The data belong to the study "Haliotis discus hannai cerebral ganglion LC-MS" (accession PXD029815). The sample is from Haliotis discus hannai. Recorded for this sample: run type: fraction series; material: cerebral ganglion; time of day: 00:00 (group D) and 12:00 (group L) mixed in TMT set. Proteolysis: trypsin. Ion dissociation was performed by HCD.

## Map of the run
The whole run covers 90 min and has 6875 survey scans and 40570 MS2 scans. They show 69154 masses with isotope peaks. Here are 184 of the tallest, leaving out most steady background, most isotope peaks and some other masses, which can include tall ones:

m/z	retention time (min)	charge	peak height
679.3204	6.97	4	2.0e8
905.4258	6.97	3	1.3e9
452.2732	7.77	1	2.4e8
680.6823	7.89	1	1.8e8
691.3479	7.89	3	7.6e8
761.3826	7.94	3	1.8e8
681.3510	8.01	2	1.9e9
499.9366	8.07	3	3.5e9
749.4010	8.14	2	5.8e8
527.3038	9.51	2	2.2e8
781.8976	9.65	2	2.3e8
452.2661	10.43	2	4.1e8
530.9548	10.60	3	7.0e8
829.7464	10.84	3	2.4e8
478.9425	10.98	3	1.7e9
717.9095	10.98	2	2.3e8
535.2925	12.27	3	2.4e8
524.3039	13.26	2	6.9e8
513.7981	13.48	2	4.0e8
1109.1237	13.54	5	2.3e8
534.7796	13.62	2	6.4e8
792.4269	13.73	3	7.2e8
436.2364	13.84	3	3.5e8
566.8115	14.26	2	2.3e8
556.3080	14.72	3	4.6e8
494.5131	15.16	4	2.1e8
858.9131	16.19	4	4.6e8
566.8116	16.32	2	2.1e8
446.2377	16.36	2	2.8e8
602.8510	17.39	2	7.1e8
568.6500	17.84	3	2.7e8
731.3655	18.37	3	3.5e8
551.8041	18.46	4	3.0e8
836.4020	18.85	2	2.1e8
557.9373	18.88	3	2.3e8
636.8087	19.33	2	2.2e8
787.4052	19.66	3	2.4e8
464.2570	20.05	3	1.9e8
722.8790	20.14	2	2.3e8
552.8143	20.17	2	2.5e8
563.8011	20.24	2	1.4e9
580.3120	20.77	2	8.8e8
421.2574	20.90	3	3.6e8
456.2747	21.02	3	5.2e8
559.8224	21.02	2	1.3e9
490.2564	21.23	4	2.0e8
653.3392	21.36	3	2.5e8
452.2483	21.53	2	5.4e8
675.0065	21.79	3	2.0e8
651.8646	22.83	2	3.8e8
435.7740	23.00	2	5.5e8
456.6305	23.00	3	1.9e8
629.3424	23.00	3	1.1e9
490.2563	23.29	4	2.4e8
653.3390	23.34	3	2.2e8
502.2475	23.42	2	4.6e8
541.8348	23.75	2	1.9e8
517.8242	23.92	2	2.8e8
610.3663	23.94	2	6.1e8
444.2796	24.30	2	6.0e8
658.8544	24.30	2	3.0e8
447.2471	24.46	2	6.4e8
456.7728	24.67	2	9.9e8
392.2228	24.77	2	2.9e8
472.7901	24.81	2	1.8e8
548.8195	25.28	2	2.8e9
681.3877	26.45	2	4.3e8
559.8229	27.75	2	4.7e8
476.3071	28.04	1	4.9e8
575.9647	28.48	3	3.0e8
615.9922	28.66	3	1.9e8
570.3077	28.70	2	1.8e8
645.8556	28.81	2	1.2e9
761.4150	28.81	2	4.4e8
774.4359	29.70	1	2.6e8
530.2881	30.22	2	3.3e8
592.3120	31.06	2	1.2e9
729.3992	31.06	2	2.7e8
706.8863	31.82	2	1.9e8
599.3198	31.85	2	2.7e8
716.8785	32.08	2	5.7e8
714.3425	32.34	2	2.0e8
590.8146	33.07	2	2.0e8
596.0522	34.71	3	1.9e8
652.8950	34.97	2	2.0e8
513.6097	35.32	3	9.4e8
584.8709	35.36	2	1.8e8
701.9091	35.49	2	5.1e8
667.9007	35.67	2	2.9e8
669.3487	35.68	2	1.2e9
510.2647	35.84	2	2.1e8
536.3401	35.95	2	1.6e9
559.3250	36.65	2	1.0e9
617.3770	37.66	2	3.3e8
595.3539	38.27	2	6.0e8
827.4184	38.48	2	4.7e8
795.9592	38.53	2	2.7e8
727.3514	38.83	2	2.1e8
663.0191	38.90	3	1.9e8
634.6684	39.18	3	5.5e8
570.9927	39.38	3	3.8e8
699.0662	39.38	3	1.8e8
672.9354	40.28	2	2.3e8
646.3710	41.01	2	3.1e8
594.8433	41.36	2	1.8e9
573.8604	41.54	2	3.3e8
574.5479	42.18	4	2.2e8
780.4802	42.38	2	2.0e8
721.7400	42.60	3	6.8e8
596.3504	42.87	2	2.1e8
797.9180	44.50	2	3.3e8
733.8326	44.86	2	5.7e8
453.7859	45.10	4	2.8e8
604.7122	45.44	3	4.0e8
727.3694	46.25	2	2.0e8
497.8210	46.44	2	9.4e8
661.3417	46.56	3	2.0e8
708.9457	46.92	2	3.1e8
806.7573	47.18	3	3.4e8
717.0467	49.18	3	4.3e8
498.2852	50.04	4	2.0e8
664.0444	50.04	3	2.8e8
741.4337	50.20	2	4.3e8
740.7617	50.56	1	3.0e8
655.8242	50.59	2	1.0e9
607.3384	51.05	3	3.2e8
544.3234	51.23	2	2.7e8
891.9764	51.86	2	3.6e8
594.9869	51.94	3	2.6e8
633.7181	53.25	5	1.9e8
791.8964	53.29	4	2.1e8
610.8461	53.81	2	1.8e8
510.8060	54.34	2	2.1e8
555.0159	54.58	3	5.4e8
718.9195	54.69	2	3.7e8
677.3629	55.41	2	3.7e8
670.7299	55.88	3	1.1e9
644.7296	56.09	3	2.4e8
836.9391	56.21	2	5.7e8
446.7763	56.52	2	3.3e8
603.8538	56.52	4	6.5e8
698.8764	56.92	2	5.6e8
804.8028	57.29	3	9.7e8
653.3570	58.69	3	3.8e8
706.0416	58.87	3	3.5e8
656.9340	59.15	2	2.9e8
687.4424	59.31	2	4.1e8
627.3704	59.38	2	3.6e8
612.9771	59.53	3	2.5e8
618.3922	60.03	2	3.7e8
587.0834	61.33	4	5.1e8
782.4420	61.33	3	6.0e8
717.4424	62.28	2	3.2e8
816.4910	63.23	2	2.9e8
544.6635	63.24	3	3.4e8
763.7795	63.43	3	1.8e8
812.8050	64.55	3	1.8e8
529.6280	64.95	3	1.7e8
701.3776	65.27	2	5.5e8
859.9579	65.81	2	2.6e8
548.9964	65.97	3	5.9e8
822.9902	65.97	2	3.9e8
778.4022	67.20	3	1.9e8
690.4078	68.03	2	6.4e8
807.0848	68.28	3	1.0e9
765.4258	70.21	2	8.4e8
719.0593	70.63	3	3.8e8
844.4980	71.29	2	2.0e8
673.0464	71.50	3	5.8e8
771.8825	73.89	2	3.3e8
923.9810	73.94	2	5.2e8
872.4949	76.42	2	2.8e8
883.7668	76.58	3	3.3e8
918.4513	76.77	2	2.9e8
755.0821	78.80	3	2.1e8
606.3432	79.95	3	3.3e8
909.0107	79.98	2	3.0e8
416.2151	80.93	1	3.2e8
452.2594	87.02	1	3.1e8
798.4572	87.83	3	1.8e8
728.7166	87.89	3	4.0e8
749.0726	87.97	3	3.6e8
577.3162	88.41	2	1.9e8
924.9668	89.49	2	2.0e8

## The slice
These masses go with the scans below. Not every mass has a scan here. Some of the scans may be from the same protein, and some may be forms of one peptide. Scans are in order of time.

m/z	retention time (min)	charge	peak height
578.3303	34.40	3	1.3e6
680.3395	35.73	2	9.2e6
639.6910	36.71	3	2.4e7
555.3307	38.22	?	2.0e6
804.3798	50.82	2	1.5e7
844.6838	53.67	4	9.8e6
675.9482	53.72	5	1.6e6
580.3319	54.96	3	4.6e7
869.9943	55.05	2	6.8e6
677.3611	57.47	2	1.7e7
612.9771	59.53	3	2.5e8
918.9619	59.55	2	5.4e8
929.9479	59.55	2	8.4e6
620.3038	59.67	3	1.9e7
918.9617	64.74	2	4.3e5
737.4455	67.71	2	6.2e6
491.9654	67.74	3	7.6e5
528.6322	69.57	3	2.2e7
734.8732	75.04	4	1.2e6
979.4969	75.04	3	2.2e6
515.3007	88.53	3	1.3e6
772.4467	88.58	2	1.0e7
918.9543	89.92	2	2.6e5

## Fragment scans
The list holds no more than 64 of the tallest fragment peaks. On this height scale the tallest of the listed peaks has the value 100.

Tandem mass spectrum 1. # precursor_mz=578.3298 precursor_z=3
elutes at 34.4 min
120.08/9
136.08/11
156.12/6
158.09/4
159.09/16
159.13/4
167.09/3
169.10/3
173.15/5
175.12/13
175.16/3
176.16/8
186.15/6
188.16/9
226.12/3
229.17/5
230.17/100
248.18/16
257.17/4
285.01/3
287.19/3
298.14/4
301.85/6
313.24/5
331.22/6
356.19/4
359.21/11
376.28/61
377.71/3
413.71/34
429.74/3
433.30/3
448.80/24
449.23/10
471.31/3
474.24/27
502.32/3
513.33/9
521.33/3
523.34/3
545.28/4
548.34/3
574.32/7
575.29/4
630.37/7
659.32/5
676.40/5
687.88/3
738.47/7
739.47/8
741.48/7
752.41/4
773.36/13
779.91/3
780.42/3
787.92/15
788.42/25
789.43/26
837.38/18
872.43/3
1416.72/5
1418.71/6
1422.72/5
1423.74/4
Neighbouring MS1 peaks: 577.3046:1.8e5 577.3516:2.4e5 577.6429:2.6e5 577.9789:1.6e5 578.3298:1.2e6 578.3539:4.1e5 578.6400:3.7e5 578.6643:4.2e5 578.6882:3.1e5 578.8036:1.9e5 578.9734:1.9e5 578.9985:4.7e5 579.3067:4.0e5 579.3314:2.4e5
Fragment ions:
m/z 120.08: Imm-F
m/z 136.08: Imm-Y
m/z 230.17: intact tag
m/z 331.22: a1+
m/z 359.21: b1+
m/z 376.28: y1+
m/z 448.80: y3++
m/z 474.24: b2+
m/z 575.29: b3+
m/z 630.37: y6++
m/z 687.88: y7++
m/z 837.38: b5+
Best candidate: [TMT6plex]-EDTFDYK[TMT6plex]K[TMT6plex]
Confidence: 95%

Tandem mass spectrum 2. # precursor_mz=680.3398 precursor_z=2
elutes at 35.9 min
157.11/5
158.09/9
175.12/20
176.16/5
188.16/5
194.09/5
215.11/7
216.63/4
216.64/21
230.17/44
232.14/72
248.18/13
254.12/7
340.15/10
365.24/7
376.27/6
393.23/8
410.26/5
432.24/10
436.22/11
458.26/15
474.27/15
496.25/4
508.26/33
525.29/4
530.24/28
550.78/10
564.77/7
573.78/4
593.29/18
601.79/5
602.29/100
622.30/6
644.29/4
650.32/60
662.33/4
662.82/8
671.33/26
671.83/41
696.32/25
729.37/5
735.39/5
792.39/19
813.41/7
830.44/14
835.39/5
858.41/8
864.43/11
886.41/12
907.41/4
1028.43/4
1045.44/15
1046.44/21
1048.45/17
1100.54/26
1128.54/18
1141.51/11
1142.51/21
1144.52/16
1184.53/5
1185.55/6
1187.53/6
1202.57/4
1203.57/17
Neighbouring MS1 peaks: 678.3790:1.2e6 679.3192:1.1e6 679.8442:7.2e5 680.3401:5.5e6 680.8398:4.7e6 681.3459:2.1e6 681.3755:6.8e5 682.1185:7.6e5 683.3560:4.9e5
Fragment ions:
m/z 157.11: y1-H2O+
m/z 158.09: y1-NH3+
m/z 175.12: y1+
m/z 215.11: y2-NH3+
m/z 230.17: intact tag
m/z 232.14: y2+
m/z 365.24: a1+
m/z 393.23: b1+
m/z 474.27: y4+
m/z 508.26: b2+
m/z 622.30: b3+
m/z 671.33: prec-H2O++
m/z 671.83: prec-NH3++
m/z 735.39: b4+
m/z 835.39: y7-NH3+
m/z 858.41: a5+
m/z 886.41: b5+
m/z 1100.54: a7+
m/z 1128.54: b7+
m/z 1185.55: b8+
Best candidate: [TMT6plex]-YDNLELEGR, carrying a sodium ion in place of a proton (+21.982 Da) at an undetermined site
Confidence: 90%

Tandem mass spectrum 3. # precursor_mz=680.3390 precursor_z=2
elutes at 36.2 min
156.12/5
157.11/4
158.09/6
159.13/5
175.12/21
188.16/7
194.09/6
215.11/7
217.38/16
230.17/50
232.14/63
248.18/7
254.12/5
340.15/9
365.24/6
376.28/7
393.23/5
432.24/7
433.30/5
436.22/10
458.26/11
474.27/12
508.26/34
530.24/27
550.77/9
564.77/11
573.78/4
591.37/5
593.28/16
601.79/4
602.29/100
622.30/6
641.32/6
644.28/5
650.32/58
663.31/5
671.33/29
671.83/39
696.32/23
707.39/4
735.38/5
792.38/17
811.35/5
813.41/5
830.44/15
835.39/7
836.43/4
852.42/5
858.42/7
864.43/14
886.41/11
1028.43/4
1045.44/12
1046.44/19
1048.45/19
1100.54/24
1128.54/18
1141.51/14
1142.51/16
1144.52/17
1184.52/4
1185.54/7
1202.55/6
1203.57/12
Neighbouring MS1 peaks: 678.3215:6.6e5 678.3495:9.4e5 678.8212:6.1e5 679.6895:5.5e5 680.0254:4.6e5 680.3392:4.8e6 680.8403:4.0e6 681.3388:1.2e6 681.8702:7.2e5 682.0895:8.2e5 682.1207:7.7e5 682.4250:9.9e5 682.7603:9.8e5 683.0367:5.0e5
The same precursor as scan 2 and at about the same time. Shared peaks include scan 2's b2+, b3+, b4+, b5+, b7+, y1+, y2+ and y4+.
Fragment ions:
m/z 157.11: y1-H2O+
m/z 158.09: y1-NH3+
m/z 175.12: y1+
m/z 215.11: y2-NH3+
m/z 230.17: intact tag
m/z 232.14: y2+
m/z 365.24: a1+
m/z 393.23: b1+
m/z 474.27: y4+
m/z 508.26: b2+
m/z 622.30: b3+
m/z 671.33: prec-H2O++
m/z 671.83: prec-NH3++
m/z 707.39: a4+
m/z 735.38: b4+
m/z 835.39: y7-NH3+
m/z 852.42: y7+
m/z 858.42: a5+
m/z 886.41: b5+
m/z 1100.54: a7+
m/z 1128.54: b7+
Best candidate: [TMT6plex]-YDNLELEGR with a sodium ion in place of a proton (+21.982 Da) (unlocalised)
Confidence: 90%

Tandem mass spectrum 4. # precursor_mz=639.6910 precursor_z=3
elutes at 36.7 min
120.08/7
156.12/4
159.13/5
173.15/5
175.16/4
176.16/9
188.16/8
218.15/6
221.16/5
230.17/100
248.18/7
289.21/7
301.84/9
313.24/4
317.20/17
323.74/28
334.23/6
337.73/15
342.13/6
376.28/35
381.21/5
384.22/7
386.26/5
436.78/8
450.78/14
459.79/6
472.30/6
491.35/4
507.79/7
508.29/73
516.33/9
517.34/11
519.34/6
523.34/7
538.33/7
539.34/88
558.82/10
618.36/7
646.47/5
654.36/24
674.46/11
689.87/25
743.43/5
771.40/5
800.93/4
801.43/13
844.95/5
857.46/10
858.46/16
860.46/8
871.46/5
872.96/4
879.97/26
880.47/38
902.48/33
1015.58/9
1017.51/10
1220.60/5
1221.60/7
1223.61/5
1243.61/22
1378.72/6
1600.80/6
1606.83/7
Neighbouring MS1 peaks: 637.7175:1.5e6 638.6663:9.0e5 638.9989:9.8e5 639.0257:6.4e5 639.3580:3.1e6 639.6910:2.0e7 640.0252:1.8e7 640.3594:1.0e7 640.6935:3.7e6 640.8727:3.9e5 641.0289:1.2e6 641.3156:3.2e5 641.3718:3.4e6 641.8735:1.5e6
Fragment ions:
m/z 120.08: Imm-F
m/z 230.17: intact tag
m/z 289.21: a1+
m/z 317.20: b1+
m/z 337.73: b2++
m/z 342.13: internal PED
m/z 376.28: y1+
m/z 386.26: b3++
m/z 450.78: b4++
m/z 508.29: b5++
m/z 539.34: y2+
m/z 558.82: b6++
m/z 646.47: a2+
m/z 654.36: y3+
m/z 674.46: b2+
m/z 689.87: b8++
m/z 771.40: b9++
m/z 800.93: y9++
m/z 801.43: y4+
m/z 902.48: y5+
m/z 1015.58: b5+
m/z 1017.51: y6+
m/z 1243.61: y8+
m/z 1378.72: b8+
Best candidate: [TMT6plex]-SK[TMT6plex]PEDTFDYK[TMT6plex]
Confidence: 99%

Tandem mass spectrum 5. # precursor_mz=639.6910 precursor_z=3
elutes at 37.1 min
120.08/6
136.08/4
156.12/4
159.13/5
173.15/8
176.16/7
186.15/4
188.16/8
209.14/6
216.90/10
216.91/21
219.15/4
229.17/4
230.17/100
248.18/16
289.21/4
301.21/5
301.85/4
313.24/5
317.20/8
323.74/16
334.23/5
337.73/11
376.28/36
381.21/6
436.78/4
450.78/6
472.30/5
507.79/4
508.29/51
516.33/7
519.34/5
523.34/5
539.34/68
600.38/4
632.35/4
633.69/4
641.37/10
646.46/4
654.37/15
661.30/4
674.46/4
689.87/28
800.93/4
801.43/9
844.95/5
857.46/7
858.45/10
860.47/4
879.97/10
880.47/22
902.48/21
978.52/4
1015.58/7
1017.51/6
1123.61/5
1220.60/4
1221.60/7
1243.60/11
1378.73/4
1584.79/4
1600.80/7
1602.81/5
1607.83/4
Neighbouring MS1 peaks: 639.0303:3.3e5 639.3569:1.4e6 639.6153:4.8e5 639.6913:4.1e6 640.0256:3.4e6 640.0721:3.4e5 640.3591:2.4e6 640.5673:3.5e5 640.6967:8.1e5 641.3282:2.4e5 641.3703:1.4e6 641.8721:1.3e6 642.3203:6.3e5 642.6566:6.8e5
The same precursor as scan 4 and at about the same time. Recurring here: that scan's y1+, y2+, y3+, y4+, y5+, y6+, y8+ and y9++.
Fragment ions:
m/z 120.08: Imm-F
m/z 136.08: Imm-Y
m/z 230.17: intact tag
m/z 289.21: a1+
m/z 317.20: b1+
m/z 337.73: b2++
m/z 376.28: y1+
m/z 450.78: b4++
m/z 508.29: b5++
m/z 539.34: y2+
m/z 632.35: b7++
m/z 633.69: prec-H2O+++
m/z 646.46: a2+
m/z 654.37: y3+
m/z 674.46: b2+
m/z 689.87: b8++
m/z 800.93: y9++
m/z 801.43: y4+
m/z 902.48: y5+
m/z 1015.58: b5+
m/z 1017.51: y6+
m/z 1243.60: y8+
m/z 1378.73: b8+
Best candidate: [TMT6plex]-SK[TMT6plex]PEDTFDYK[TMT6plex]
Confidence: 99%

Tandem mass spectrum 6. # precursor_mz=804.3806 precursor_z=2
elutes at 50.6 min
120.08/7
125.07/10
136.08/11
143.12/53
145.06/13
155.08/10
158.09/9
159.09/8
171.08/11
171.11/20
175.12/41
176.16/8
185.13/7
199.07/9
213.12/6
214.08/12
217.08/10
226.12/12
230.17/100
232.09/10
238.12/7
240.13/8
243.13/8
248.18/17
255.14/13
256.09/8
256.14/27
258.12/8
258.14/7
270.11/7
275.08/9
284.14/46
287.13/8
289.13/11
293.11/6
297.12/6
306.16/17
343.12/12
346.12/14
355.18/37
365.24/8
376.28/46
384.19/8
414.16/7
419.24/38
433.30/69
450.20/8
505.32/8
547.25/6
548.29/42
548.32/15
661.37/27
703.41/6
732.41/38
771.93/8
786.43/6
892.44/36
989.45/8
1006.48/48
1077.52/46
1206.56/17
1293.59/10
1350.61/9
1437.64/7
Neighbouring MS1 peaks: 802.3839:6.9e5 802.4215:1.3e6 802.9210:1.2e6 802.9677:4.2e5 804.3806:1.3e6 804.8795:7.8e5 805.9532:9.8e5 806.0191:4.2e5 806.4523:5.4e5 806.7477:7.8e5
Fragment ions:
m/z 143.12: a2+
m/z 145.06: internal SG
m/z 158.09: y1-NH3+
m/z 171.11: b2+
m/z 175.12: y1+
m/z 185.13: internal AI
m/z 199.07: internal SE-H2O
m/z 214.08: internal SGS-H2O
m/z 217.08: internal SE
m/z 232.09: internal SGS
m/z 240.13: b3-H2O+
m/z 243.13: internal IE
m/z 258.14: b3+
m/z 275.08: internal NC[Carbamidomethyl]
m/z 289.13: y2-NH3+
m/z 306.16: y2+
m/z 346.12: internal ANC[Carbamidomethyl]
m/z 384.19: b5-H2O+
m/z 419.24: y3+
m/z 548.29: y4+
m/z 661.37: y5+
m/z 732.41: y6+
m/z 892.44: y7+
m/z 989.45: y8-NH3+
m/z 1006.48: y8+
m/z 1077.52: y9+
m/z 1206.56: y10+
m/z 1293.59: y11+
m/z 1350.61: y12+
m/z 1437.64: y13+
Best candidate: GLSGSEANC[Carbamidomethyl]AIELMR
Confidence: 99%

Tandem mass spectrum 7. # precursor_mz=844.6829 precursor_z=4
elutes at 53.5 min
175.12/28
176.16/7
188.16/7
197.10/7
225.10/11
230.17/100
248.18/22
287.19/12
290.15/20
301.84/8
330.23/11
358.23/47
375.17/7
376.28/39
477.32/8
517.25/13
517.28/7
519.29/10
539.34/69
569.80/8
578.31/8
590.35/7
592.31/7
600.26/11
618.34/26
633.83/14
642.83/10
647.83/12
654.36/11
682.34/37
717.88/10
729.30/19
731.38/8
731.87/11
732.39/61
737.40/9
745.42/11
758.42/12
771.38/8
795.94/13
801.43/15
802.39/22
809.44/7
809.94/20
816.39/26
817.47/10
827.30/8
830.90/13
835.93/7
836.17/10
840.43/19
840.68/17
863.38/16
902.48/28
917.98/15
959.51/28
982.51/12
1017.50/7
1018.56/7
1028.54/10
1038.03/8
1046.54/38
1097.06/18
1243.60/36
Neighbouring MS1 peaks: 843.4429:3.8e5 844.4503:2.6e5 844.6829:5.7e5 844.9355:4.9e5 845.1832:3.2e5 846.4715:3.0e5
Against scan 4, the neutral mass is about 1458.65 Da heavier. Shared peaks include scan 4's y1+, y2+, y3+, y4+, y5+, y6+ and y8+.
Fragment ions:
m/z 197.10: internal SH-CO
m/z 225.10: internal SH
m/z 230.17: intact tag
m/z 287.19: b1+
m/z 330.23: a2+
m/z 358.23: b2+
m/z 375.17: internal PYN
m/z 376.28: y1+
m/z 539.34: y2+
m/z 590.35: a4+
m/z 592.31: b9++
m/z 618.34: b4+
m/z 633.83: b10-H2O++
m/z 642.83: b10++
m/z 654.36: y3+
m/z 732.39: b5+
m/z 771.38: b12++
m/z 801.43: y4+
m/z 840.43: prec-NH3++++
m/z 840.68: prec-NH3++++ isotope
m/z 902.48: y5+
m/z 917.98: y11++
m/z 959.51: b7+
m/z 982.51: y12++
m/z 1017.50: y6+
m/z 1028.54: b8-H2O+
m/z 1038.03: y13-NH3++
m/z 1046.54: b8+
m/z 1097.06: y14++
m/z 1243.60: y8+
Best candidate: [TMT6plex]-GAPYNLNSHTQEFSK[TMT6plex]PEDTFDYK[TMT6plex]
Confidence: 99%

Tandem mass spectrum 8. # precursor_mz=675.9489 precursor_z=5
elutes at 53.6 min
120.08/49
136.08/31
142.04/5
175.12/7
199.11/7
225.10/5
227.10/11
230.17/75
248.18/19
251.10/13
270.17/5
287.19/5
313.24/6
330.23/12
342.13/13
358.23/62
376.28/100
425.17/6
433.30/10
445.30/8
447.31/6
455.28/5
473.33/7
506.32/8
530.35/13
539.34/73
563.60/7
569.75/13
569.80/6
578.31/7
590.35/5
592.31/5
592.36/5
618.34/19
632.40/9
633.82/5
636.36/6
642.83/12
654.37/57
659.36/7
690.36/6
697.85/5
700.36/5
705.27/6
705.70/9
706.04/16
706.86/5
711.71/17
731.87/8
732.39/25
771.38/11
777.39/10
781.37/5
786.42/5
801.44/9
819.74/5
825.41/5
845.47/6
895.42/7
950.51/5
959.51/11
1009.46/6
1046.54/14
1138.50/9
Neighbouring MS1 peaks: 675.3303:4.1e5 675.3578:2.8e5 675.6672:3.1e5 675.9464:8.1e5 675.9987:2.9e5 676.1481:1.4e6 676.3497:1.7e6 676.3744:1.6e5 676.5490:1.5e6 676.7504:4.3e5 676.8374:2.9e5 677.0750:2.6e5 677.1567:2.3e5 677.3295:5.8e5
The same neutral mass as scan 7, in a different charge state and at about the same time. Recurring here: scan 7's b8+, b9++, b10++, b12++, y1+, y2+, y3+ and y4+.
Fragment ions:
m/z 120.08: Imm-F
m/z 136.08: Imm-Y
m/z 199.11: internal PE-CO
m/z 225.10: internal SH
m/z 227.10: internal PE
m/z 230.17: intact tag
m/z 270.17: y2++
m/z 287.19: b1+
m/z 330.23: a2+
m/z 342.13: internal PED
m/z 358.23: b2+
m/z 376.28: y1+
m/z 445.30: internal SK[TMT6plex]
m/z 455.28: b3+
m/z 539.34: y2+
m/z 590.35: a4+
m/z 592.31: b9++
m/z 592.36: internal FSK[TMT6plex]
m/z 618.34: b4+
m/z 633.82: b10-H2O++
m/z 636.36: y3-H2O+
m/z 642.83: b10++
m/z 654.37: y3+
m/z 697.85: b11-H2O++
m/z 705.27: internal PEDTFD
m/z 706.86: b11++
m/z 711.71: b15+++
m/z 732.39: b5+
m/z 771.38: b12++
m/z 777.39: y15+++
m/z 801.44: y4+
m/z 825.41: b18+++
m/z 845.47: b6+
m/z 959.51: b7+
m/z 1046.54: b8+
Best candidate: [TMT6plex]-GAPYNLNSHTQEFSK[TMT6plex]PEDTFDYK[TMT6plex]
Confidence: 99%

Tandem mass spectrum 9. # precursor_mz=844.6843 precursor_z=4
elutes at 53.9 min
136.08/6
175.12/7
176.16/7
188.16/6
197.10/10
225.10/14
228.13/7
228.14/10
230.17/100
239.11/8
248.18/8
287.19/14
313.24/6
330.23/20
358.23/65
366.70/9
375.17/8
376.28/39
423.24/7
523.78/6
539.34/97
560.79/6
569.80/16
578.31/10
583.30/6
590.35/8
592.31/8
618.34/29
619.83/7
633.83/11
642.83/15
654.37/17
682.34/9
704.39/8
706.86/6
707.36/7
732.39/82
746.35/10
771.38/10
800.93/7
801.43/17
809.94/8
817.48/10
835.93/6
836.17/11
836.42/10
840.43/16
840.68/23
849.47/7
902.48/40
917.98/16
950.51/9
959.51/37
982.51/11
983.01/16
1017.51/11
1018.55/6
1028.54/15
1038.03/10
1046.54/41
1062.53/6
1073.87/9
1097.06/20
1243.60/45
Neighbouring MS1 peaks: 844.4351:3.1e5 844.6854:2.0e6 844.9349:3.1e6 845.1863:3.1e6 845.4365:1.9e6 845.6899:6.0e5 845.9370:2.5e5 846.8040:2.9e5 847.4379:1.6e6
The same neutral mass as scan 8, at another charge and at about the same time. Recurring here: scan 8's b9++, b10++, b11++, b12++, y1+, y2+, y3+ and y4+.
Fragment ions:
m/z 136.08: Imm-Y
m/z 197.10: internal SH-CO
m/z 225.10: internal SH
m/z 228.13: internal NL
m/z 230.17: intact tag
m/z 239.11: internal HT
m/z 287.19: b1+
m/z 330.23: a2+
m/z 358.23: b2+
m/z 375.17: internal PYN
m/z 376.28: y1+
m/z 539.34: y2+
m/z 583.30: b9-H2O++
m/z 590.35: a4+
m/z 592.31: b9++
m/z 618.34: b4+
m/z 633.83: b10-H2O++
m/z 642.83: b10++
m/z 654.37: y3+
m/z 704.39: a5+
m/z 706.86: b11++
m/z 707.36: b11++ isotope
m/z 732.39: b5+
m/z 771.38: b12++
m/z 800.93: y9++
m/z 801.43: y4+
m/z 840.43: prec-NH3++++
m/z 840.68: prec-NH3++++ isotope
m/z 902.48: y5+
m/z 917.98: y11++
m/z 959.51: b7+
m/z 982.51: y12++
m/z 983.01: y12++ isotope
m/z 1017.51: y6+
m/z 1018.55: a8+
m/z 1028.54: b8-H2O+
m/z 1038.03: y13-NH3++
m/z 1046.54: b8+
m/z 1097.06: y14++
m/z 1243.60: y8+
Best candidate: [TMT6plex]-GAPYNLNSHTQEFSK[TMT6plex]PEDTFDYK[TMT6plex]
Confidence: 99%

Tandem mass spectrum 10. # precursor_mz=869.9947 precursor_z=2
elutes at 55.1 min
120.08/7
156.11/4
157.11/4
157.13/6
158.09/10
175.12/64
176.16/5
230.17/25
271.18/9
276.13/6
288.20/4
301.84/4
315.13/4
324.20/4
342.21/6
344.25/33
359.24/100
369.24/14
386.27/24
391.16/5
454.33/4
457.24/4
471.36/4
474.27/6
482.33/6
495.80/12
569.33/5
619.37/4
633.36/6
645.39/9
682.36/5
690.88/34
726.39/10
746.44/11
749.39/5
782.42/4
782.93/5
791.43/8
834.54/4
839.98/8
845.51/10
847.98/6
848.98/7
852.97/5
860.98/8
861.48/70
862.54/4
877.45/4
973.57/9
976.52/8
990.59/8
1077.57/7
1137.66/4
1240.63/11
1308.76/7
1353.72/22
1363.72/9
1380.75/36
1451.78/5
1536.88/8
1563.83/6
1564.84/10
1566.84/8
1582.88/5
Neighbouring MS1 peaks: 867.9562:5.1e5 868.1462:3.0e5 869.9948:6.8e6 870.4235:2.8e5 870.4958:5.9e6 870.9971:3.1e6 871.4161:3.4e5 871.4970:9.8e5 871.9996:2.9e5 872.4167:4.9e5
Fragment ions:
m/z 120.08: Imm-F
m/z 157.11: y1-H2O+
m/z 158.09: y1-NH3+
m/z 175.12: y1+
m/z 230.17: intact tag
m/z 271.18: y2-NH3+
m/z 276.13: internal QF
m/z 288.20: y2+
m/z 315.13: internal QDA
m/z 342.21: y3-NH3+
m/z 359.24: y3+
m/z 386.27: b1+
m/z 391.16: internal FQD
m/z 457.24: y4-NH3+
m/z 471.36: a2+
m/z 474.27: y4+
m/z 482.33: b2-NH3+
m/z 495.80: b6++
m/z 569.33: b7++
m/z 633.36: b8++
m/z 645.39: b3-NH3+
m/z 682.36: b9-NH3++
m/z 690.88: b9++
m/z 726.39: b10++
m/z 746.44: b4-NH3+
m/z 749.39: y6+
m/z 782.93: b11++
m/z 834.54: a5+
m/z 845.51: b5-NH3+
m/z 860.98: prec-H2O++
m/z 861.48: prec-NH3++
m/z 862.54: b5+
m/z 877.45: y7+
m/z 973.57: b6-NH3+
m/z 976.52: y8+
m/z 990.59: b6+
m/z 1077.57: y9+
m/z 1137.66: b7+
m/z 1240.63: y10+
m/z 1353.72: y11+
m/z 1363.72: b9-NH3+
m/z 1380.75: b9+
m/z 1451.78: b10+
Best candidate: [TMT6plex]-RLYTVQFQDALR
Confidence: 99%

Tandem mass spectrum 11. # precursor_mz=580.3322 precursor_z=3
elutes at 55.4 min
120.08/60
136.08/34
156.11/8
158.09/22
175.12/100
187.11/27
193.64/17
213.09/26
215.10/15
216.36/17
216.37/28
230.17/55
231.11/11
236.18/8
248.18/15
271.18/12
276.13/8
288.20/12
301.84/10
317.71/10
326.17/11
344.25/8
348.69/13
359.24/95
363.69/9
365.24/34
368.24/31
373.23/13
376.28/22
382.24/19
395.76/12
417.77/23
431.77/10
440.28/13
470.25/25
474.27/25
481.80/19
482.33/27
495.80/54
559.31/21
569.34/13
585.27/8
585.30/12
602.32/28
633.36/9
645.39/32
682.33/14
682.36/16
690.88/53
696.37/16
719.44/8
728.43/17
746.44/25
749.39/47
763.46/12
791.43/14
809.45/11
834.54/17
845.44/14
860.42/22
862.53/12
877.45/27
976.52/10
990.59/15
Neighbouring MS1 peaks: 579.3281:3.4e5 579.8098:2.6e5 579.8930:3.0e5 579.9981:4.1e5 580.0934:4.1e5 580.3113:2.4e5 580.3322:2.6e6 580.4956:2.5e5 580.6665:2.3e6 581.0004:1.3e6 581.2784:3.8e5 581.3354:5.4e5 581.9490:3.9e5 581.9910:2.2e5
Same neutral mass as scan 10, at another charge and at about the same time. The peaks in common include scan 10's b9++, y1+, y2+, y3+, y4+, y6+, y7+ and y8+.
Fragment ions:
m/z 120.08: Imm-F
m/z 136.08: Imm-Y
m/z 158.09: y1-NH3+
m/z 175.12: y1+
m/z 193.64: b1++
m/z 230.17: intact tag
m/z 271.18: y2-NH3+
m/z 276.13: internal QF
m/z 288.20: y2+
m/z 359.24: y3+
m/z 373.23: b4-H2O++
m/z 382.24: b4++
m/z 431.77: b5++
m/z 474.27: y4+
m/z 482.33: b2-NH3+
m/z 495.80: b6++
m/z 569.34: b7++
m/z 585.30: y5-NH3+
m/z 602.32: y5+
m/z 633.36: b8++
m/z 645.39: b3-NH3+
m/z 682.36: b9-NH3++
m/z 690.88: b9++
m/z 746.44: b4-NH3+
m/z 749.39: y6+
m/z 763.46: b4+
m/z 834.54: a5+
m/z 860.42: y7-NH3+
m/z 862.53: b5+
m/z 877.45: y7+
m/z 976.52: y8+
m/z 990.59: b6+
Best candidate: [TMT6plex]-RLYTVQFQDALR
Confidence: 99%

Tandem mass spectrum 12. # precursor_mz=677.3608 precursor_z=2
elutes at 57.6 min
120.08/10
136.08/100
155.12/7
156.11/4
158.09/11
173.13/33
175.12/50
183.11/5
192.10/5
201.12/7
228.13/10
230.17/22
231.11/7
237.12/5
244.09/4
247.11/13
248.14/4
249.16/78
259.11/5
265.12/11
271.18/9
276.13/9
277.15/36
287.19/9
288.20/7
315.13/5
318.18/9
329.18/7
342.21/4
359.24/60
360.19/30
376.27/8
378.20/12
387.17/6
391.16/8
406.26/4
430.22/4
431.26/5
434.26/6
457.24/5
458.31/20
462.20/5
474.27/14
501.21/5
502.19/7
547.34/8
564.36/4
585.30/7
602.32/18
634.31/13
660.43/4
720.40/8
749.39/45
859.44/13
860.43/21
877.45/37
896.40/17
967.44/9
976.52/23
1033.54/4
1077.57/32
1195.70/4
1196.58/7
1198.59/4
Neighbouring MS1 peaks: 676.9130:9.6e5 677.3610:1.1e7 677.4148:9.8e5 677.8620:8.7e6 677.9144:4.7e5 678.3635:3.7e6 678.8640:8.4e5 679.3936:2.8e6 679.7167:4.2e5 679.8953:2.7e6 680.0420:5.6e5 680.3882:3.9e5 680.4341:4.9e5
Against scan 11, the neutral mass is about 385.27 Da lighter. Shared peaks include scan 11's y1+, y2+, y3+, y4+, y5+, y6+, y7+ and y8+. Shifted by that mass: that scan's b4+ to 378.20 (b3+ here).
Fragment ions:
m/z 120.08: Imm-F
m/z 136.08: Imm-Y
m/z 158.09: y1-NH3+
m/z 173.13: internal TV-CO
m/z 175.12: y1+
m/z 183.11: internal TV-H2O
m/z 201.12: internal TV
m/z 228.13: internal VQ
m/z 237.12: internal YT-CO
m/z 244.09: internal QD
m/z 247.11: internal YT-H2O
m/z 248.14: internal QF-CO
m/z 249.16: a2+
m/z 265.12: internal YT
m/z 271.18: y2-NH3+
m/z 276.13: internal QF
m/z 277.15: b2+
m/z 288.20: y2+
m/z 315.13: internal QDA
m/z 329.18: internal TVQ
m/z 342.21: y3-NH3+
m/z 359.24: y3+
m/z 360.19: b3-H2O+
m/z 378.20: b3+
m/z 391.16: internal FQD
m/z 430.22: y7-H2O++
m/z 457.24: y4-NH3+
m/z 462.20: internal FQDA
m/z 474.27: y4+
m/z 585.30: y5-NH3+
m/z 602.32: y5+
m/z 749.39: y6+
m/z 859.44: y7-H2O+
m/z 860.43: y7-NH3+
m/z 877.45: y7+
m/z 976.52: y8+
m/z 1077.57: y9+
Best candidate: LYTVQFQDALR
Confidence: 99%

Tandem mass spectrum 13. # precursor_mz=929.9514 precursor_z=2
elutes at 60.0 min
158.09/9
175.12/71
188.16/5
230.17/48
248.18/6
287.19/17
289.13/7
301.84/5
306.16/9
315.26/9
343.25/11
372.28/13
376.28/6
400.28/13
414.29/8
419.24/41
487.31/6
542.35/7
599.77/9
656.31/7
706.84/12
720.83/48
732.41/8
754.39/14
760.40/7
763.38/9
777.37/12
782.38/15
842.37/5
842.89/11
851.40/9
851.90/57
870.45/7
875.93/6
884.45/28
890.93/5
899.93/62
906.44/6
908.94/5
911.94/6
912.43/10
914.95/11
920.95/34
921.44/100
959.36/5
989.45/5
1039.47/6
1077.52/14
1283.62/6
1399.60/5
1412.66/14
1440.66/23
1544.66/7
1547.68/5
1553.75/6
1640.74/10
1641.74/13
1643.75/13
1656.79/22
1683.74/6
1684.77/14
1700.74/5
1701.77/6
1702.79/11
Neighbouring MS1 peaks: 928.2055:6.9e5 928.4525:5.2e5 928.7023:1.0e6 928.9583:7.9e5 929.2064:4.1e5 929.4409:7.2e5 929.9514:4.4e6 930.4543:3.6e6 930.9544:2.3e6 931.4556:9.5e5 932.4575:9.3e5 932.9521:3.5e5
Against scan 6, this peptide measures about 251.14 Da heavier. The peaks in common include that scan's y1+, y2+, y3+, y6+ and y9+.
Fragment ions:
m/z 158.09: y1-NH3+
m/z 175.12: y1+
m/z 230.17: intact tag
m/z 287.19: b1+
m/z 289.13: y2-NH3+
m/z 306.16: y2+
m/z 372.28: a2+
m/z 400.28: b2+
m/z 419.24: y3+
m/z 487.31: b3+
m/z 732.41: y6+
m/z 754.39: a6+
m/z 782.38: b6+
m/z 920.95: prec-H2O++
m/z 921.44: prec-NH3++
m/z 989.45: y8-NH3+
m/z 1077.52: y9+
m/z 1412.66: a12+
m/z 1440.66: b12+
m/z 1553.75: b13+
m/z 1656.79: a14+
m/z 1684.77: b14+
Best candidate: [TMT6plex]-GLSGSEANC[Carbamidomethyl]AIELMR and a sodium ion in place of a proton (+21.982 Da), position not fixed by the fragments
Confidence: 90%

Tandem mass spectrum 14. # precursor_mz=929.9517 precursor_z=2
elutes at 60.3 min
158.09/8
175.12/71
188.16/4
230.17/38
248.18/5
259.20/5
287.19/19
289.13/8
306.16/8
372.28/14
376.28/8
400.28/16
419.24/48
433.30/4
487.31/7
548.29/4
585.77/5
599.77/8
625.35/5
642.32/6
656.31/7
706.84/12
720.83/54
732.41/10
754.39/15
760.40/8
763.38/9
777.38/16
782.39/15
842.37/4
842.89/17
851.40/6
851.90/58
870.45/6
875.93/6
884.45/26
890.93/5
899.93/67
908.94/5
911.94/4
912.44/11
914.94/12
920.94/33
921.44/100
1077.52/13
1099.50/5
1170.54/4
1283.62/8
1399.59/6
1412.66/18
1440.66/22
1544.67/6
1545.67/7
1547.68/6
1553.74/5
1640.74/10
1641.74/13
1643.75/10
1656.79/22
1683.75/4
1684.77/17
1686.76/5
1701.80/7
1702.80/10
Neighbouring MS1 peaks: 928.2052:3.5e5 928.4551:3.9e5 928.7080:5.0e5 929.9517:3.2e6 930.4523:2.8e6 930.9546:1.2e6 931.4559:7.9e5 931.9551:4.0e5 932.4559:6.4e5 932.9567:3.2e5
Same precursor as scan 13 and at about the same time. The peaks in common include that scan's b12+, b13+, b14+, y1+, y2+, y3+, y6+ and y9+.
Fragment ions:
m/z 158.09: y1-NH3+
m/z 175.12: y1+
m/z 230.17: intact tag
m/z 259.20: a1+
m/z 287.19: b1+
m/z 289.13: y2-NH3+
m/z 306.16: y2+
m/z 372.28: a2+
m/z 400.28: b2+
m/z 419.24: y3+
m/z 487.31: b3+
m/z 548.29: y4+
m/z 732.41: y6+
m/z 754.39: a6+
m/z 782.39: b6+
m/z 920.94: prec-H2O++
m/z 921.44: prec-NH3++
m/z 1077.52: y9+
m/z 1412.66: a12+
m/z 1440.66: b12+
m/z 1553.74: b13+
m/z 1656.79: a14+
m/z 1684.77: b14+
Best candidate: [TMT6plex]-GLSGSEANC[Carbamidomethyl]AIELMR plus a sodium ion in place of a proton (+21.982 Da), site not determined
Confidence: 90%

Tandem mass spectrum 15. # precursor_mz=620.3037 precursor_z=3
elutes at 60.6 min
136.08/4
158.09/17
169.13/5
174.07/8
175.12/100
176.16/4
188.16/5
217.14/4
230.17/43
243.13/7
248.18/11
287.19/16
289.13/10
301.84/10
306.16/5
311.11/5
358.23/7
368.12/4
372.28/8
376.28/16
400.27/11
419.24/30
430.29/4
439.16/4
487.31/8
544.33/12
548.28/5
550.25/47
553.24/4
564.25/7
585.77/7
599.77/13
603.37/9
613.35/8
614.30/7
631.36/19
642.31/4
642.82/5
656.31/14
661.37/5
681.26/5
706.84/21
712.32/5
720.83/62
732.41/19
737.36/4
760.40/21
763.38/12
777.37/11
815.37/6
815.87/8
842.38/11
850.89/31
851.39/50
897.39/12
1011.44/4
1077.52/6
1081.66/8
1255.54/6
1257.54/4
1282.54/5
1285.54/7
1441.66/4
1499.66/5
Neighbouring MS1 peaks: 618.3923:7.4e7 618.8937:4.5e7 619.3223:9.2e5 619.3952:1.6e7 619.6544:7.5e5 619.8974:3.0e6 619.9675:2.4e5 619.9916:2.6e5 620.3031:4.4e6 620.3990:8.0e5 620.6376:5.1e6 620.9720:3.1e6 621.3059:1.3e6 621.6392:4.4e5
Same neutral mass as scan 14, at another charge and at about the same time. Shared peaks include that scan's b2+, b3+, y1+, y2+, y3+, y4+, y6+ and y9+.
Fragment ions:
m/z 158.09: y1-NH3+
m/z 175.12: y1+
m/z 230.17: intact tag
m/z 287.19: b1+
m/z 289.13: y2-NH3+
m/z 306.16: y2+
m/z 372.28: a2+
m/z 400.27: b2+
m/z 419.24: y3+
m/z 487.31: b3+
m/z 544.33: b4+
m/z 548.28: y4+
m/z 603.37: a5+
m/z 613.35: b5-H2O+
m/z 614.30: prec-H2O+++
m/z 631.36: b5+
m/z 661.37: y5+
m/z 732.41: y6+
m/z 1077.52: y9+
Best candidate: [TMT6plex]-GLSGSEANC[Carbamidomethyl]AIELMR and a sodium ion in place of a proton (+21.982 Da), position not fixed by the fragments
Confidence: 90%

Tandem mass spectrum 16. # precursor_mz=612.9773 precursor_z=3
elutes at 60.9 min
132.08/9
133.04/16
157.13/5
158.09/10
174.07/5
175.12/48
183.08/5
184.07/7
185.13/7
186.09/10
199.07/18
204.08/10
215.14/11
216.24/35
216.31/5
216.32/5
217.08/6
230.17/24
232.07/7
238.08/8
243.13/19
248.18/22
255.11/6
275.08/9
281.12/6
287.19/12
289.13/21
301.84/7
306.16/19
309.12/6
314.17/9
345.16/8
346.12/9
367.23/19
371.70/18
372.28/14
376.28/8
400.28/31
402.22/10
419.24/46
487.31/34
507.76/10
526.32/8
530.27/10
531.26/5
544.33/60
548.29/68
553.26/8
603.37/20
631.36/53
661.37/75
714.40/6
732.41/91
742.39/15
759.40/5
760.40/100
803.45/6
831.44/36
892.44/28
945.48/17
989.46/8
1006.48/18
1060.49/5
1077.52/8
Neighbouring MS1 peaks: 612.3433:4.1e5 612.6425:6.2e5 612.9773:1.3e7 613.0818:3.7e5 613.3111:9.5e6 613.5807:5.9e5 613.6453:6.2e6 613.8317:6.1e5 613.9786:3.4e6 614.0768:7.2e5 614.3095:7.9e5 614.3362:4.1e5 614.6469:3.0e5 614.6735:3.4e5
Against scan 6, the neutral mass is about 229.16 Da heavier. Recurring here: scan 6's y2+, y3+, y4+, y5+, y6+, y7+, y8+ and y9+. Shifted by that mass: that scan's b2+ to 400.28, b3+ to 487.31.
Fragment ions:
m/z 133.04: Imm-C(cam)
m/z 157.13: internal AI-CO
m/z 158.09: y1-NH3+
m/z 175.12: y1+
m/z 185.13: internal AI
m/z 186.09: internal AN
m/z 199.07: internal SE-H2O
m/z 204.08: internal C[Carbamidomethyl]A-CO
m/z 215.14: internal IE-CO
m/z 217.08: internal SE
m/z 230.17: intact tag
m/z 232.07: internal C[Carbamidomethyl]A
m/z 243.13: internal IE
m/z 275.08: internal NC[Carbamidomethyl]
m/z 287.19: b1+
m/z 289.13: y2-NH3+
m/z 306.16: y2+
m/z 314.17: internal AIE
m/z 345.16: internal C[Carbamidomethyl]AI
m/z 346.12: internal ANC[Carbamidomethyl]
m/z 372.28: a2+
m/z 400.28: b2+
m/z 402.22: y3-NH3+
m/z 419.24: y3+
m/z 487.31: b3+
m/z 526.32: b4-H2O+
m/z 530.27: y4-H2O+
m/z 531.26: y4-NH3+
m/z 544.33: b4+
m/z 548.29: y4+
m/z 603.37: a5+
m/z 631.36: b5+
m/z 661.37: y5+
m/z 714.40: y6-H2O+
m/z 732.41: y6+
m/z 742.39: b6-H2O+
m/z 760.40: b6+
m/z 803.45: a7+
m/z 831.44: b7+
m/z 892.44: y7+
m/z 945.48: b8+
m/z 989.46: y8-NH3+
m/z 1006.48: y8+
m/z 1060.49: y9-NH3+
m/z 1077.52: y9+
Best candidate: [TMT6plex]-GLSGSEANC[Carbamidomethyl]AIELMR
Confidence: 99%

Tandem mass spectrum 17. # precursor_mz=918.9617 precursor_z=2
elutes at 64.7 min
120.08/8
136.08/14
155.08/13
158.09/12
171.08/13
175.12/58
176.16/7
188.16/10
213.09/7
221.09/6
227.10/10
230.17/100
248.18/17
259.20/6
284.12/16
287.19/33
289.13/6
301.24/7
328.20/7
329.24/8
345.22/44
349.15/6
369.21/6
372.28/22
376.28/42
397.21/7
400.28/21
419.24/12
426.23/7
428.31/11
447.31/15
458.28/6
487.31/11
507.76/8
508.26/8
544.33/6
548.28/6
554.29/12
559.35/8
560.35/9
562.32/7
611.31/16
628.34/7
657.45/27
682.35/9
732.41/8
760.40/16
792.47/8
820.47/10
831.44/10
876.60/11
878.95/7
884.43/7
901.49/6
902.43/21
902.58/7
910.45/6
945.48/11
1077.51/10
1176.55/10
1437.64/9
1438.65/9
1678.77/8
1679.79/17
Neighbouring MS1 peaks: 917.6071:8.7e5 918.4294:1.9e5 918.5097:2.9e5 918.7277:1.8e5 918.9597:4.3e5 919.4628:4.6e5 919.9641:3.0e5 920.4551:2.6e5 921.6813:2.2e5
Same neutral mass as scan 16, in a different charge state, but 4 min later. Recurring here: scan 16's b6+, b7+, b8+, y1+, y3+, y4+, y6+ and y9+.
Fragment ions:
m/z 158.09: y1-NH3+
m/z 175.12: y1+
m/z 230.17: intact tag
m/z 259.20: a1+
m/z 287.19: b1+
m/z 289.13: y2-NH3+
m/z 372.28: a2+
m/z 400.28: b2+
m/z 419.24: y3+
m/z 487.31: b3+
m/z 544.33: b4+
m/z 548.28: y4+
m/z 732.41: y6+
m/z 760.40: b6+
m/z 831.44: b7+
m/z 910.45: prec-NH3++
m/z 945.48: b8+
m/z 1077.51: y9+
m/z 1176.55: b10+
m/z 1437.64: y13+
m/z 1438.65: y13+ isotope
Best candidate: [TMT6plex]-GLSGSEANC[Carbamidomethyl]AIELMR
Confidence: 99%

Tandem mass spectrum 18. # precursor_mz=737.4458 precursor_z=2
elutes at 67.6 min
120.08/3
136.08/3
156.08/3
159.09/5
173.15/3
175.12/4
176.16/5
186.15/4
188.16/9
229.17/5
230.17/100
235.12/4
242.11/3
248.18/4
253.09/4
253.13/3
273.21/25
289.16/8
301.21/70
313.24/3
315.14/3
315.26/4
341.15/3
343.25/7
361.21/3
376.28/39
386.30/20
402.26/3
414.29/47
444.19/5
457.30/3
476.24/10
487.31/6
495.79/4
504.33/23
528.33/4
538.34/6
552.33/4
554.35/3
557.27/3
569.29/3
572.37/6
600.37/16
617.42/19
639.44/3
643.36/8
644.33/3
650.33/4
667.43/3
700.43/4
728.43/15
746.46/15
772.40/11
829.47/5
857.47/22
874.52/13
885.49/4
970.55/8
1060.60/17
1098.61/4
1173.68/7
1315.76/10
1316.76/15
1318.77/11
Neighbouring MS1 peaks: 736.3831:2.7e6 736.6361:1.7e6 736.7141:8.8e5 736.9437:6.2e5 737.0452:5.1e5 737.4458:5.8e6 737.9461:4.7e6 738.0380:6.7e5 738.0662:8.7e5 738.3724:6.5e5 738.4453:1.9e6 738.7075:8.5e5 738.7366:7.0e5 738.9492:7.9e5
Fragment ions:
m/z 159.09: Imm-W
m/z 230.17: intact tag
m/z 273.21: a1+
m/z 301.21: b1+
m/z 315.14: internal WQ
m/z 376.28: y1+
m/z 386.30: a2+
m/z 414.29: b2+
m/z 444.19: internal WQE
m/z 487.31: y2-NH3+
m/z 504.33: y2+
m/z 557.27: internal IWQE
m/z 572.37: a3+
m/z 600.37: b3+
m/z 617.42: y3+
m/z 700.43: a4+
m/z 728.43: b4+
m/z 746.46: y4+
m/z 829.47: a5+
m/z 857.47: b5+
m/z 874.52: y5+
m/z 970.55: b6+
m/z 1060.60: y6+
m/z 1098.61: b7+
m/z 1173.68: y7+
Best candidate: [TMT6plex]-AIWQELQK[TMT6plex]
Confidence: 99%

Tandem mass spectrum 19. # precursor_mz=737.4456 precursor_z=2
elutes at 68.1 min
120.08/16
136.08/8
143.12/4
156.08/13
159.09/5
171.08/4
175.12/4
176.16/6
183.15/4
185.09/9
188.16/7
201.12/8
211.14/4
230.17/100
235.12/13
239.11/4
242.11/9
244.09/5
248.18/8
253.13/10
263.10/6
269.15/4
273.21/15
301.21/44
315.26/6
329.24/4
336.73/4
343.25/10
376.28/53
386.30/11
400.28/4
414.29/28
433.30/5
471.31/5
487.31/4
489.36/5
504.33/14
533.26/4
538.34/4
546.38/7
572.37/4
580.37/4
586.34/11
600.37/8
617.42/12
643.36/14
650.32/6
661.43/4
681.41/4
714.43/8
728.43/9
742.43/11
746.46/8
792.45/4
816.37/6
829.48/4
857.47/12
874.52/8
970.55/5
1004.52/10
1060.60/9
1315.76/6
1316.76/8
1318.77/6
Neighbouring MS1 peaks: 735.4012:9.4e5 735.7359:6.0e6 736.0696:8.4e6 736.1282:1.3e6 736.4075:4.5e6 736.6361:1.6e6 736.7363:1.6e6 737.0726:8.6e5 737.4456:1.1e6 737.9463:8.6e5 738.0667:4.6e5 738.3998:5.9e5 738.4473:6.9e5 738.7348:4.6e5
Same precursor as scan 18 and at about the same time. Recurring here: that scan's b5+, b6+, y1+, y2+, y3+, y4+, y5+ and y6+.
Fragment ions:
m/z 159.09: Imm-W
m/z 230.17: intact tag
m/z 273.21: a1+
m/z 301.21: b1+
m/z 376.28: y1+
m/z 386.30: a2+
m/z 414.29: b2+
m/z 487.31: y2-NH3+
m/z 504.33: y2+
m/z 572.37: a3+
m/z 600.37: b3+
m/z 617.42: y3+
m/z 728.43: b4+
m/z 746.46: y4+
m/z 829.48: a5+
m/z 857.47: b5+
m/z 874.52: y5+
m/z 970.55: b6+
m/z 1060.60: y6+
Best candidate: [TMT6plex]-AIWQELQK[TMT6plex]
Confidence: 99%

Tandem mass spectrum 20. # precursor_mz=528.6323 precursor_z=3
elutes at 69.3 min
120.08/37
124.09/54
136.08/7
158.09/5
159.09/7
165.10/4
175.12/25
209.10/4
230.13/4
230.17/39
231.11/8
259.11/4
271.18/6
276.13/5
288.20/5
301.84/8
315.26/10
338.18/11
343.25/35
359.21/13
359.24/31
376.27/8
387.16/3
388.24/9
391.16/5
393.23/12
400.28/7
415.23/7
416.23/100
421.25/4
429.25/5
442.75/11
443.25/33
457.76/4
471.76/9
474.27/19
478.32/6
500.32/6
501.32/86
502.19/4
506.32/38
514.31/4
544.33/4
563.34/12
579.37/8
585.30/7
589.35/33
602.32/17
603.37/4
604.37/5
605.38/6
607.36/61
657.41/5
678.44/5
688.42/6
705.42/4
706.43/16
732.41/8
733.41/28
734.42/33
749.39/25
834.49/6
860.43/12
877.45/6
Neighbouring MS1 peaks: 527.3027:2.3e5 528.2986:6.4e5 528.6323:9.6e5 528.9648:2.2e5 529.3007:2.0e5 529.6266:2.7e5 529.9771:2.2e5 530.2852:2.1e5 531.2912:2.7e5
Fragment ions:
m/z 120.08: Imm-F
m/z 136.08: Imm-Y
m/z 158.09: y1-NH3+
m/z 175.12: y1+
m/z 230.17: intact tag
m/z 271.18: y2-NH3+
m/z 276.13: internal QF
m/z 288.20: y2+
m/z 315.26: a1+
m/z 343.25: b1+
m/z 359.24: y3+
m/z 391.16: internal FQD
m/z 474.27: y4+
m/z 478.32: a2+
m/z 506.32: b2+
m/z 579.37: a3+
m/z 585.30: y5-NH3+
m/z 589.35: b3-H2O+
m/z 602.32: y5+
m/z 607.36: b3+
m/z 678.44: a4+
m/z 688.42: b4-H2O+
m/z 706.43: b4+
m/z 749.39: y6+
m/z 834.49: b5+
m/z 860.43: y7-NH3+
m/z 877.45: y7+
Best candidate: [TMT6plex]-LYTVQFQDALR selected as M+1
Confidence: 99%

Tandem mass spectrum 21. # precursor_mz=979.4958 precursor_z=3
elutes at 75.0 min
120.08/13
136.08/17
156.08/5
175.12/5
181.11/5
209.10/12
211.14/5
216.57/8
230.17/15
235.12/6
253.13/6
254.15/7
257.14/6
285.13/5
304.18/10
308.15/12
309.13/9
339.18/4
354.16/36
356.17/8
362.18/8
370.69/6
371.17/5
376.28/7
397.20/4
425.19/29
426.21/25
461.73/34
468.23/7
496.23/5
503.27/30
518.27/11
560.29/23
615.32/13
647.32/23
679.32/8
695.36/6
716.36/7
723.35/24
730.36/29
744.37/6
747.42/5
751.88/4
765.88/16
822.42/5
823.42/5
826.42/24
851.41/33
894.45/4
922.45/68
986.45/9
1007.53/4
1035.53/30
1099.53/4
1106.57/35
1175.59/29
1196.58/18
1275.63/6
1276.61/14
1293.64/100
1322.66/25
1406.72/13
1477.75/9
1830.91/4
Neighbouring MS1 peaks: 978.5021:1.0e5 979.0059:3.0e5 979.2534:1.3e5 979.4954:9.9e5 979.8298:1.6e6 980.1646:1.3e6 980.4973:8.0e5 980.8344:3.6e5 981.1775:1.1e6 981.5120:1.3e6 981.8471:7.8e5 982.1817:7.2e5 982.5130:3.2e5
Fragment ions:
m/z 120.08: Imm-F
m/z 136.08: Imm-Y
m/z 175.12: y1+
m/z 181.11: internal HA-CO
m/z 209.10: internal HA
m/z 211.14: internal LP
m/z 230.17: intact tag
m/z 254.15: internal IAS[Dehydrated]
m/z 257.14: internal FH-CO
m/z 285.13: internal FH
m/z 354.16: internal S[Dehydrated]FH
m/z 356.17: internal FHA
m/z 371.17: internal PLC[Carbamidomethyl]
m/z 425.19: internal AS[Dehydrated]FH
m/z 468.23: internal PPLC[Carbamidomethyl]
m/z 503.27: b3+
m/z 518.27: y5+
m/z 560.29: b4+
m/z 615.32: y6+
m/z 647.32: y12++
m/z 679.32: internal PPLC[Carbamidomethyl]PN
m/z 695.36: y13-NH3++
m/z 723.35: b5+
m/z 730.36: b12++
m/z 765.88: b13++
m/z 822.42: b14++
m/z 823.42: a6+
m/z 826.42: y8+
m/z 851.41: b6+
m/z 894.45: a7+
m/z 922.45: b7+
m/z 986.45: y9+
m/z 1007.53: a8+
m/z 1035.53: b8+
m/z 1099.53: y10+
m/z 1106.57: b9+
m/z 1175.59: b10+
m/z 1196.58: y11+
m/z 1275.63: y12-H2O+
m/z 1276.61: y12-NH3+
m/z 1293.64: y12+
m/z 1322.66: b11+
m/z 1406.72: y13+
m/z 1477.75: y14+
m/z 1830.91: y17+
Best candidate: [TMT6plex]-SADGYQAIAS[Dehydrated]FHALPPLC[Carbamidomethyl]PNPSAANR
Confidence: 90%

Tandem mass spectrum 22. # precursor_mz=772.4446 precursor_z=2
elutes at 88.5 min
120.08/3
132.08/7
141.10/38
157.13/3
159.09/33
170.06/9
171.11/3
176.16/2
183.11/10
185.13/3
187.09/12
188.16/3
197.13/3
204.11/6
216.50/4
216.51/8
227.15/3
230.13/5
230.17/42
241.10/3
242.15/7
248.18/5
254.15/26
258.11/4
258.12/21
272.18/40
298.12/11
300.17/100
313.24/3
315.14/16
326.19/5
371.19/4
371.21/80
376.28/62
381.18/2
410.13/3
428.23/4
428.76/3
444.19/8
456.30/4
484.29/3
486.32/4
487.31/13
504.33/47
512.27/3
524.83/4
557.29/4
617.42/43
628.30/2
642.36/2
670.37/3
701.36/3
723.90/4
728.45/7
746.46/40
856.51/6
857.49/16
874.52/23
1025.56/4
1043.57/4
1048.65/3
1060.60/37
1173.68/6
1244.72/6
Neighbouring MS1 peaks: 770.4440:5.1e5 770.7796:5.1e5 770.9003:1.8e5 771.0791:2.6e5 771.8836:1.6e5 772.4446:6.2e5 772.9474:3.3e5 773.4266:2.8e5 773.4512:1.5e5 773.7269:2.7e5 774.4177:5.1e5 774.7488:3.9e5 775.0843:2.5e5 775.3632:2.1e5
Relative to scan 18, the neutral mass is about 70.00 Da heavier. Shared peaks include that scan's y1+, y2+, y3+, y4+, y5+, y6+ and y7+. Shifted by that mass: that scan's b1+ to 371.21 (b3+ here), b2+ to 484.29 (b4+ here), b3+ to 670.37 (b5+ here).
Fragment ions:
m/z 157.13: internal AI-CO
m/z 159.09: Imm-W
m/z 185.13: internal AI
m/z 230.13: internal WA-CO
m/z 230.17: intact tag
m/z 242.15: internal LQ
m/z 258.11: internal QE
m/z 258.12: internal WA
m/z 272.18: a2+
m/z 300.17: b2+
m/z 315.14: internal WQ
m/z 371.19: internal QEL
m/z 371.21: b3+
m/z 376.28: y1+
m/z 428.23: internal IWQ
m/z 428.76: y5-H2O++
m/z 444.19: internal WQE
m/z 456.30: a4+
m/z 484.29: b4+
m/z 486.32: y2-H2O+
m/z 487.31: y2-NH3+
m/z 504.33: y2+
m/z 557.29: internal WAIW
m/z 617.42: y3+
m/z 670.37: b5+
m/z 728.45: y4-H2O+
m/z 746.46: y4+
m/z 856.51: y5-H2O+
m/z 857.49: y5-NH3+
m/z 874.52: y5+
m/z 1043.57: y6-NH3+
m/z 1060.60: y6+
m/z 1173.68: y7+
m/z 1244.72: y8+
Best candidate: IWAIWQELQK[TMT6plex]
Confidence: 99%

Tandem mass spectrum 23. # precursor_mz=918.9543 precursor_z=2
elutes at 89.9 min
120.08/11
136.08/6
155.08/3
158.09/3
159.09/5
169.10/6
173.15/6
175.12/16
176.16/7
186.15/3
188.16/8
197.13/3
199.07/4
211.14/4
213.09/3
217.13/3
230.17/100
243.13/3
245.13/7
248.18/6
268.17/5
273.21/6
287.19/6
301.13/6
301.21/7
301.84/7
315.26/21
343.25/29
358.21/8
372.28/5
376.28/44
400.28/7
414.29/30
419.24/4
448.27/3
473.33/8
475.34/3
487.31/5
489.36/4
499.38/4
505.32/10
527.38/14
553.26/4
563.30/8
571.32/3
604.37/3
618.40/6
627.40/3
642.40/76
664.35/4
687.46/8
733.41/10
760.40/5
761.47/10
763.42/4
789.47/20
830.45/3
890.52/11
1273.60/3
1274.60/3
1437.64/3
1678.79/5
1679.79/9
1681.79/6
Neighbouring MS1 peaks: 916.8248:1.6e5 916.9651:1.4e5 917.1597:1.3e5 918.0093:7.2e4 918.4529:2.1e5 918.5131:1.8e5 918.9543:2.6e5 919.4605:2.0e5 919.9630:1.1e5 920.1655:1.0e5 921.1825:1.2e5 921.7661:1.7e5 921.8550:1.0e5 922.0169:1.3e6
The same precursor as scan 17, but 25 min later. Shared peaks include scan 17's b1+, b2+, b3+, b6+, y1+, y3+ and y13+.
Fragment ions:
m/z 158.09: y1-NH3+
m/z 175.12: y1+
m/z 230.17: intact tag
m/z 287.19: b1+
m/z 372.28: a2+
m/z 400.28: b2+
m/z 419.24: y3+
m/z 487.31: b3+
m/z 760.40: b6+
m/z 1437.64: y13+
Best candidate: [TMT6plex]-GLSGSEANC[Carbamidomethyl]AIELMR
Confidence: 55%
Alternative assignments: something unlisted (45%)

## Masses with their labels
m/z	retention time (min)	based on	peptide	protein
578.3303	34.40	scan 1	[TMT6plex]-EDTFDYK[TMT6plex]K[TMT6plex]	Hemocyanin type 1 (A0A7R6RYX0)
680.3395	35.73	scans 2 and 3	[TMT6plex]-YDNLELEGR and a sodium ion in place of a proton (+21.982 Da), position not fixed by the fragments	Hemocyanin type 1 (A0A7R6RYX0)
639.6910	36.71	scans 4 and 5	[TMT6plex]-SK[TMT6plex]PEDTFDYK[TMT6plex]	Hemocyanin type 1 (A0A7R6RYX0)
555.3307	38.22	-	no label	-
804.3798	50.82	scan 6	GLSGSEANC[Carbamidomethyl]AIELMR	Hemocyanin type 1 (A0A7R6RYX0)
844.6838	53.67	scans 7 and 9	[TMT6plex]-GAPYNLNSHTQEFSK[TMT6plex]PEDTFDYK[TMT6plex]	Hemocyanin type 1 (A0A7R6RYX0)
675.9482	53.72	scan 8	[TMT6plex]-GAPYNLNSHTQEFSK[TMT6plex]PEDTFDYK[TMT6plex]	Hemocyanin type 1 (A0A7R6RYX0)
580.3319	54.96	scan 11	[TMT6plex]-RLYTVQFQDALR	Hemocyanin type 1 (A0A7R6RYX0)
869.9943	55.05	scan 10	[TMT6plex]-RLYTVQFQDALR	Hemocyanin type 1 (A0A7R6RYX0)
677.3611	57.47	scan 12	LYTVQFQDALR	Hemocyanin type 1 (A0A7R6RYX0)
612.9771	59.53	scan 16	[TMT6plex]-GLSGSEANC[Carbamidomethyl]AIELMR	Hemocyanin type 1 (A0A7R6RYX0)
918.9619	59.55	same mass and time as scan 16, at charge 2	[TMT6plex]-GLSGSEANC[Carbamidomethyl]AIELMR	Hemocyanin type 1 (A0A7R6RYX0)
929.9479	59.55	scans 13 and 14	[TMT6plex]-GLSGSEANC[Carbamidomethyl]AIELMR + a sodium ion in place of a proton (+21.982 Da) (site open)	Hemocyanin type 1 (A0A7R6RYX0)
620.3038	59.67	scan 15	[TMT6plex]-GLSGSEANC[Carbamidomethyl]AIELMR with a sodium ion in place of a proton (+21.982 Da); the site is not settled	Hemocyanin type 1 (A0A7R6RYX0)
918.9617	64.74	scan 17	[TMT6plex]-GLSGSEANC[Carbamidomethyl]AIELMR	Hemocyanin type 1 (A0A7R6RYX0)
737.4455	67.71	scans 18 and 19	[TMT6plex]-AIWQELQK[TMT6plex]	Hemocyanin type 1 (A0A7R6RYX0)
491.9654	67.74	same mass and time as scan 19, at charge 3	[TMT6plex]-AIWQELQK[TMT6plex]	Hemocyanin type 1 (A0A7R6RYX0)
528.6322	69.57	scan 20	[TMT6plex]-LYTVQFQDALR selected as M+1	Hemocyanin type 1 (A0A7R6RYX0)
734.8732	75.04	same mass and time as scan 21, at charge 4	[TMT6plex]-SADGYQAIAS[Dehydrated]FHALPPLC[Carbamidomethyl]PNPSAANR	Hemocyanin type 1 (A0A7R6RYX0)
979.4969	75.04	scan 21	[TMT6plex]-SADGYQAIAS[Dehydrated]FHALPPLC[Carbamidomethyl]PNPSAANR	Hemocyanin type 1 (A0A7R6RYX0)
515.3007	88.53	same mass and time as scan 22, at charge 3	IWAIWQELQK[TMT6plex]	Hemocyanin type 1 (A0A7R6RYX0)
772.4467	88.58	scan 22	IWAIWQELQK[TMT6plex]	Hemocyanin type 1 (A0A7R6RYX0)
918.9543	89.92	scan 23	[TMT6plex]-GLSGSEANC[Carbamidomethyl]AIELMR (uncertain)	Hemocyanin type 1 (A0A7R6RYX0), if the peptide is right

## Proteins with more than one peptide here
- Scans 1, 2, 3, 4, 5, 6, 7, 8, 9, 10, 11, 12, 13, 14, 15, 16, 17, 18, 19, 20, 21 and 22: 10 peptides of Hemocyanin type 1 (A0A7R6RYX0, Haliotis discus). These scans cover residues 1712-1737, 1753-1764, 1903-1912, 1915-1929, 1938-1961 and 1966-1974 of its 3420 residues. Scan 23 may belong here too.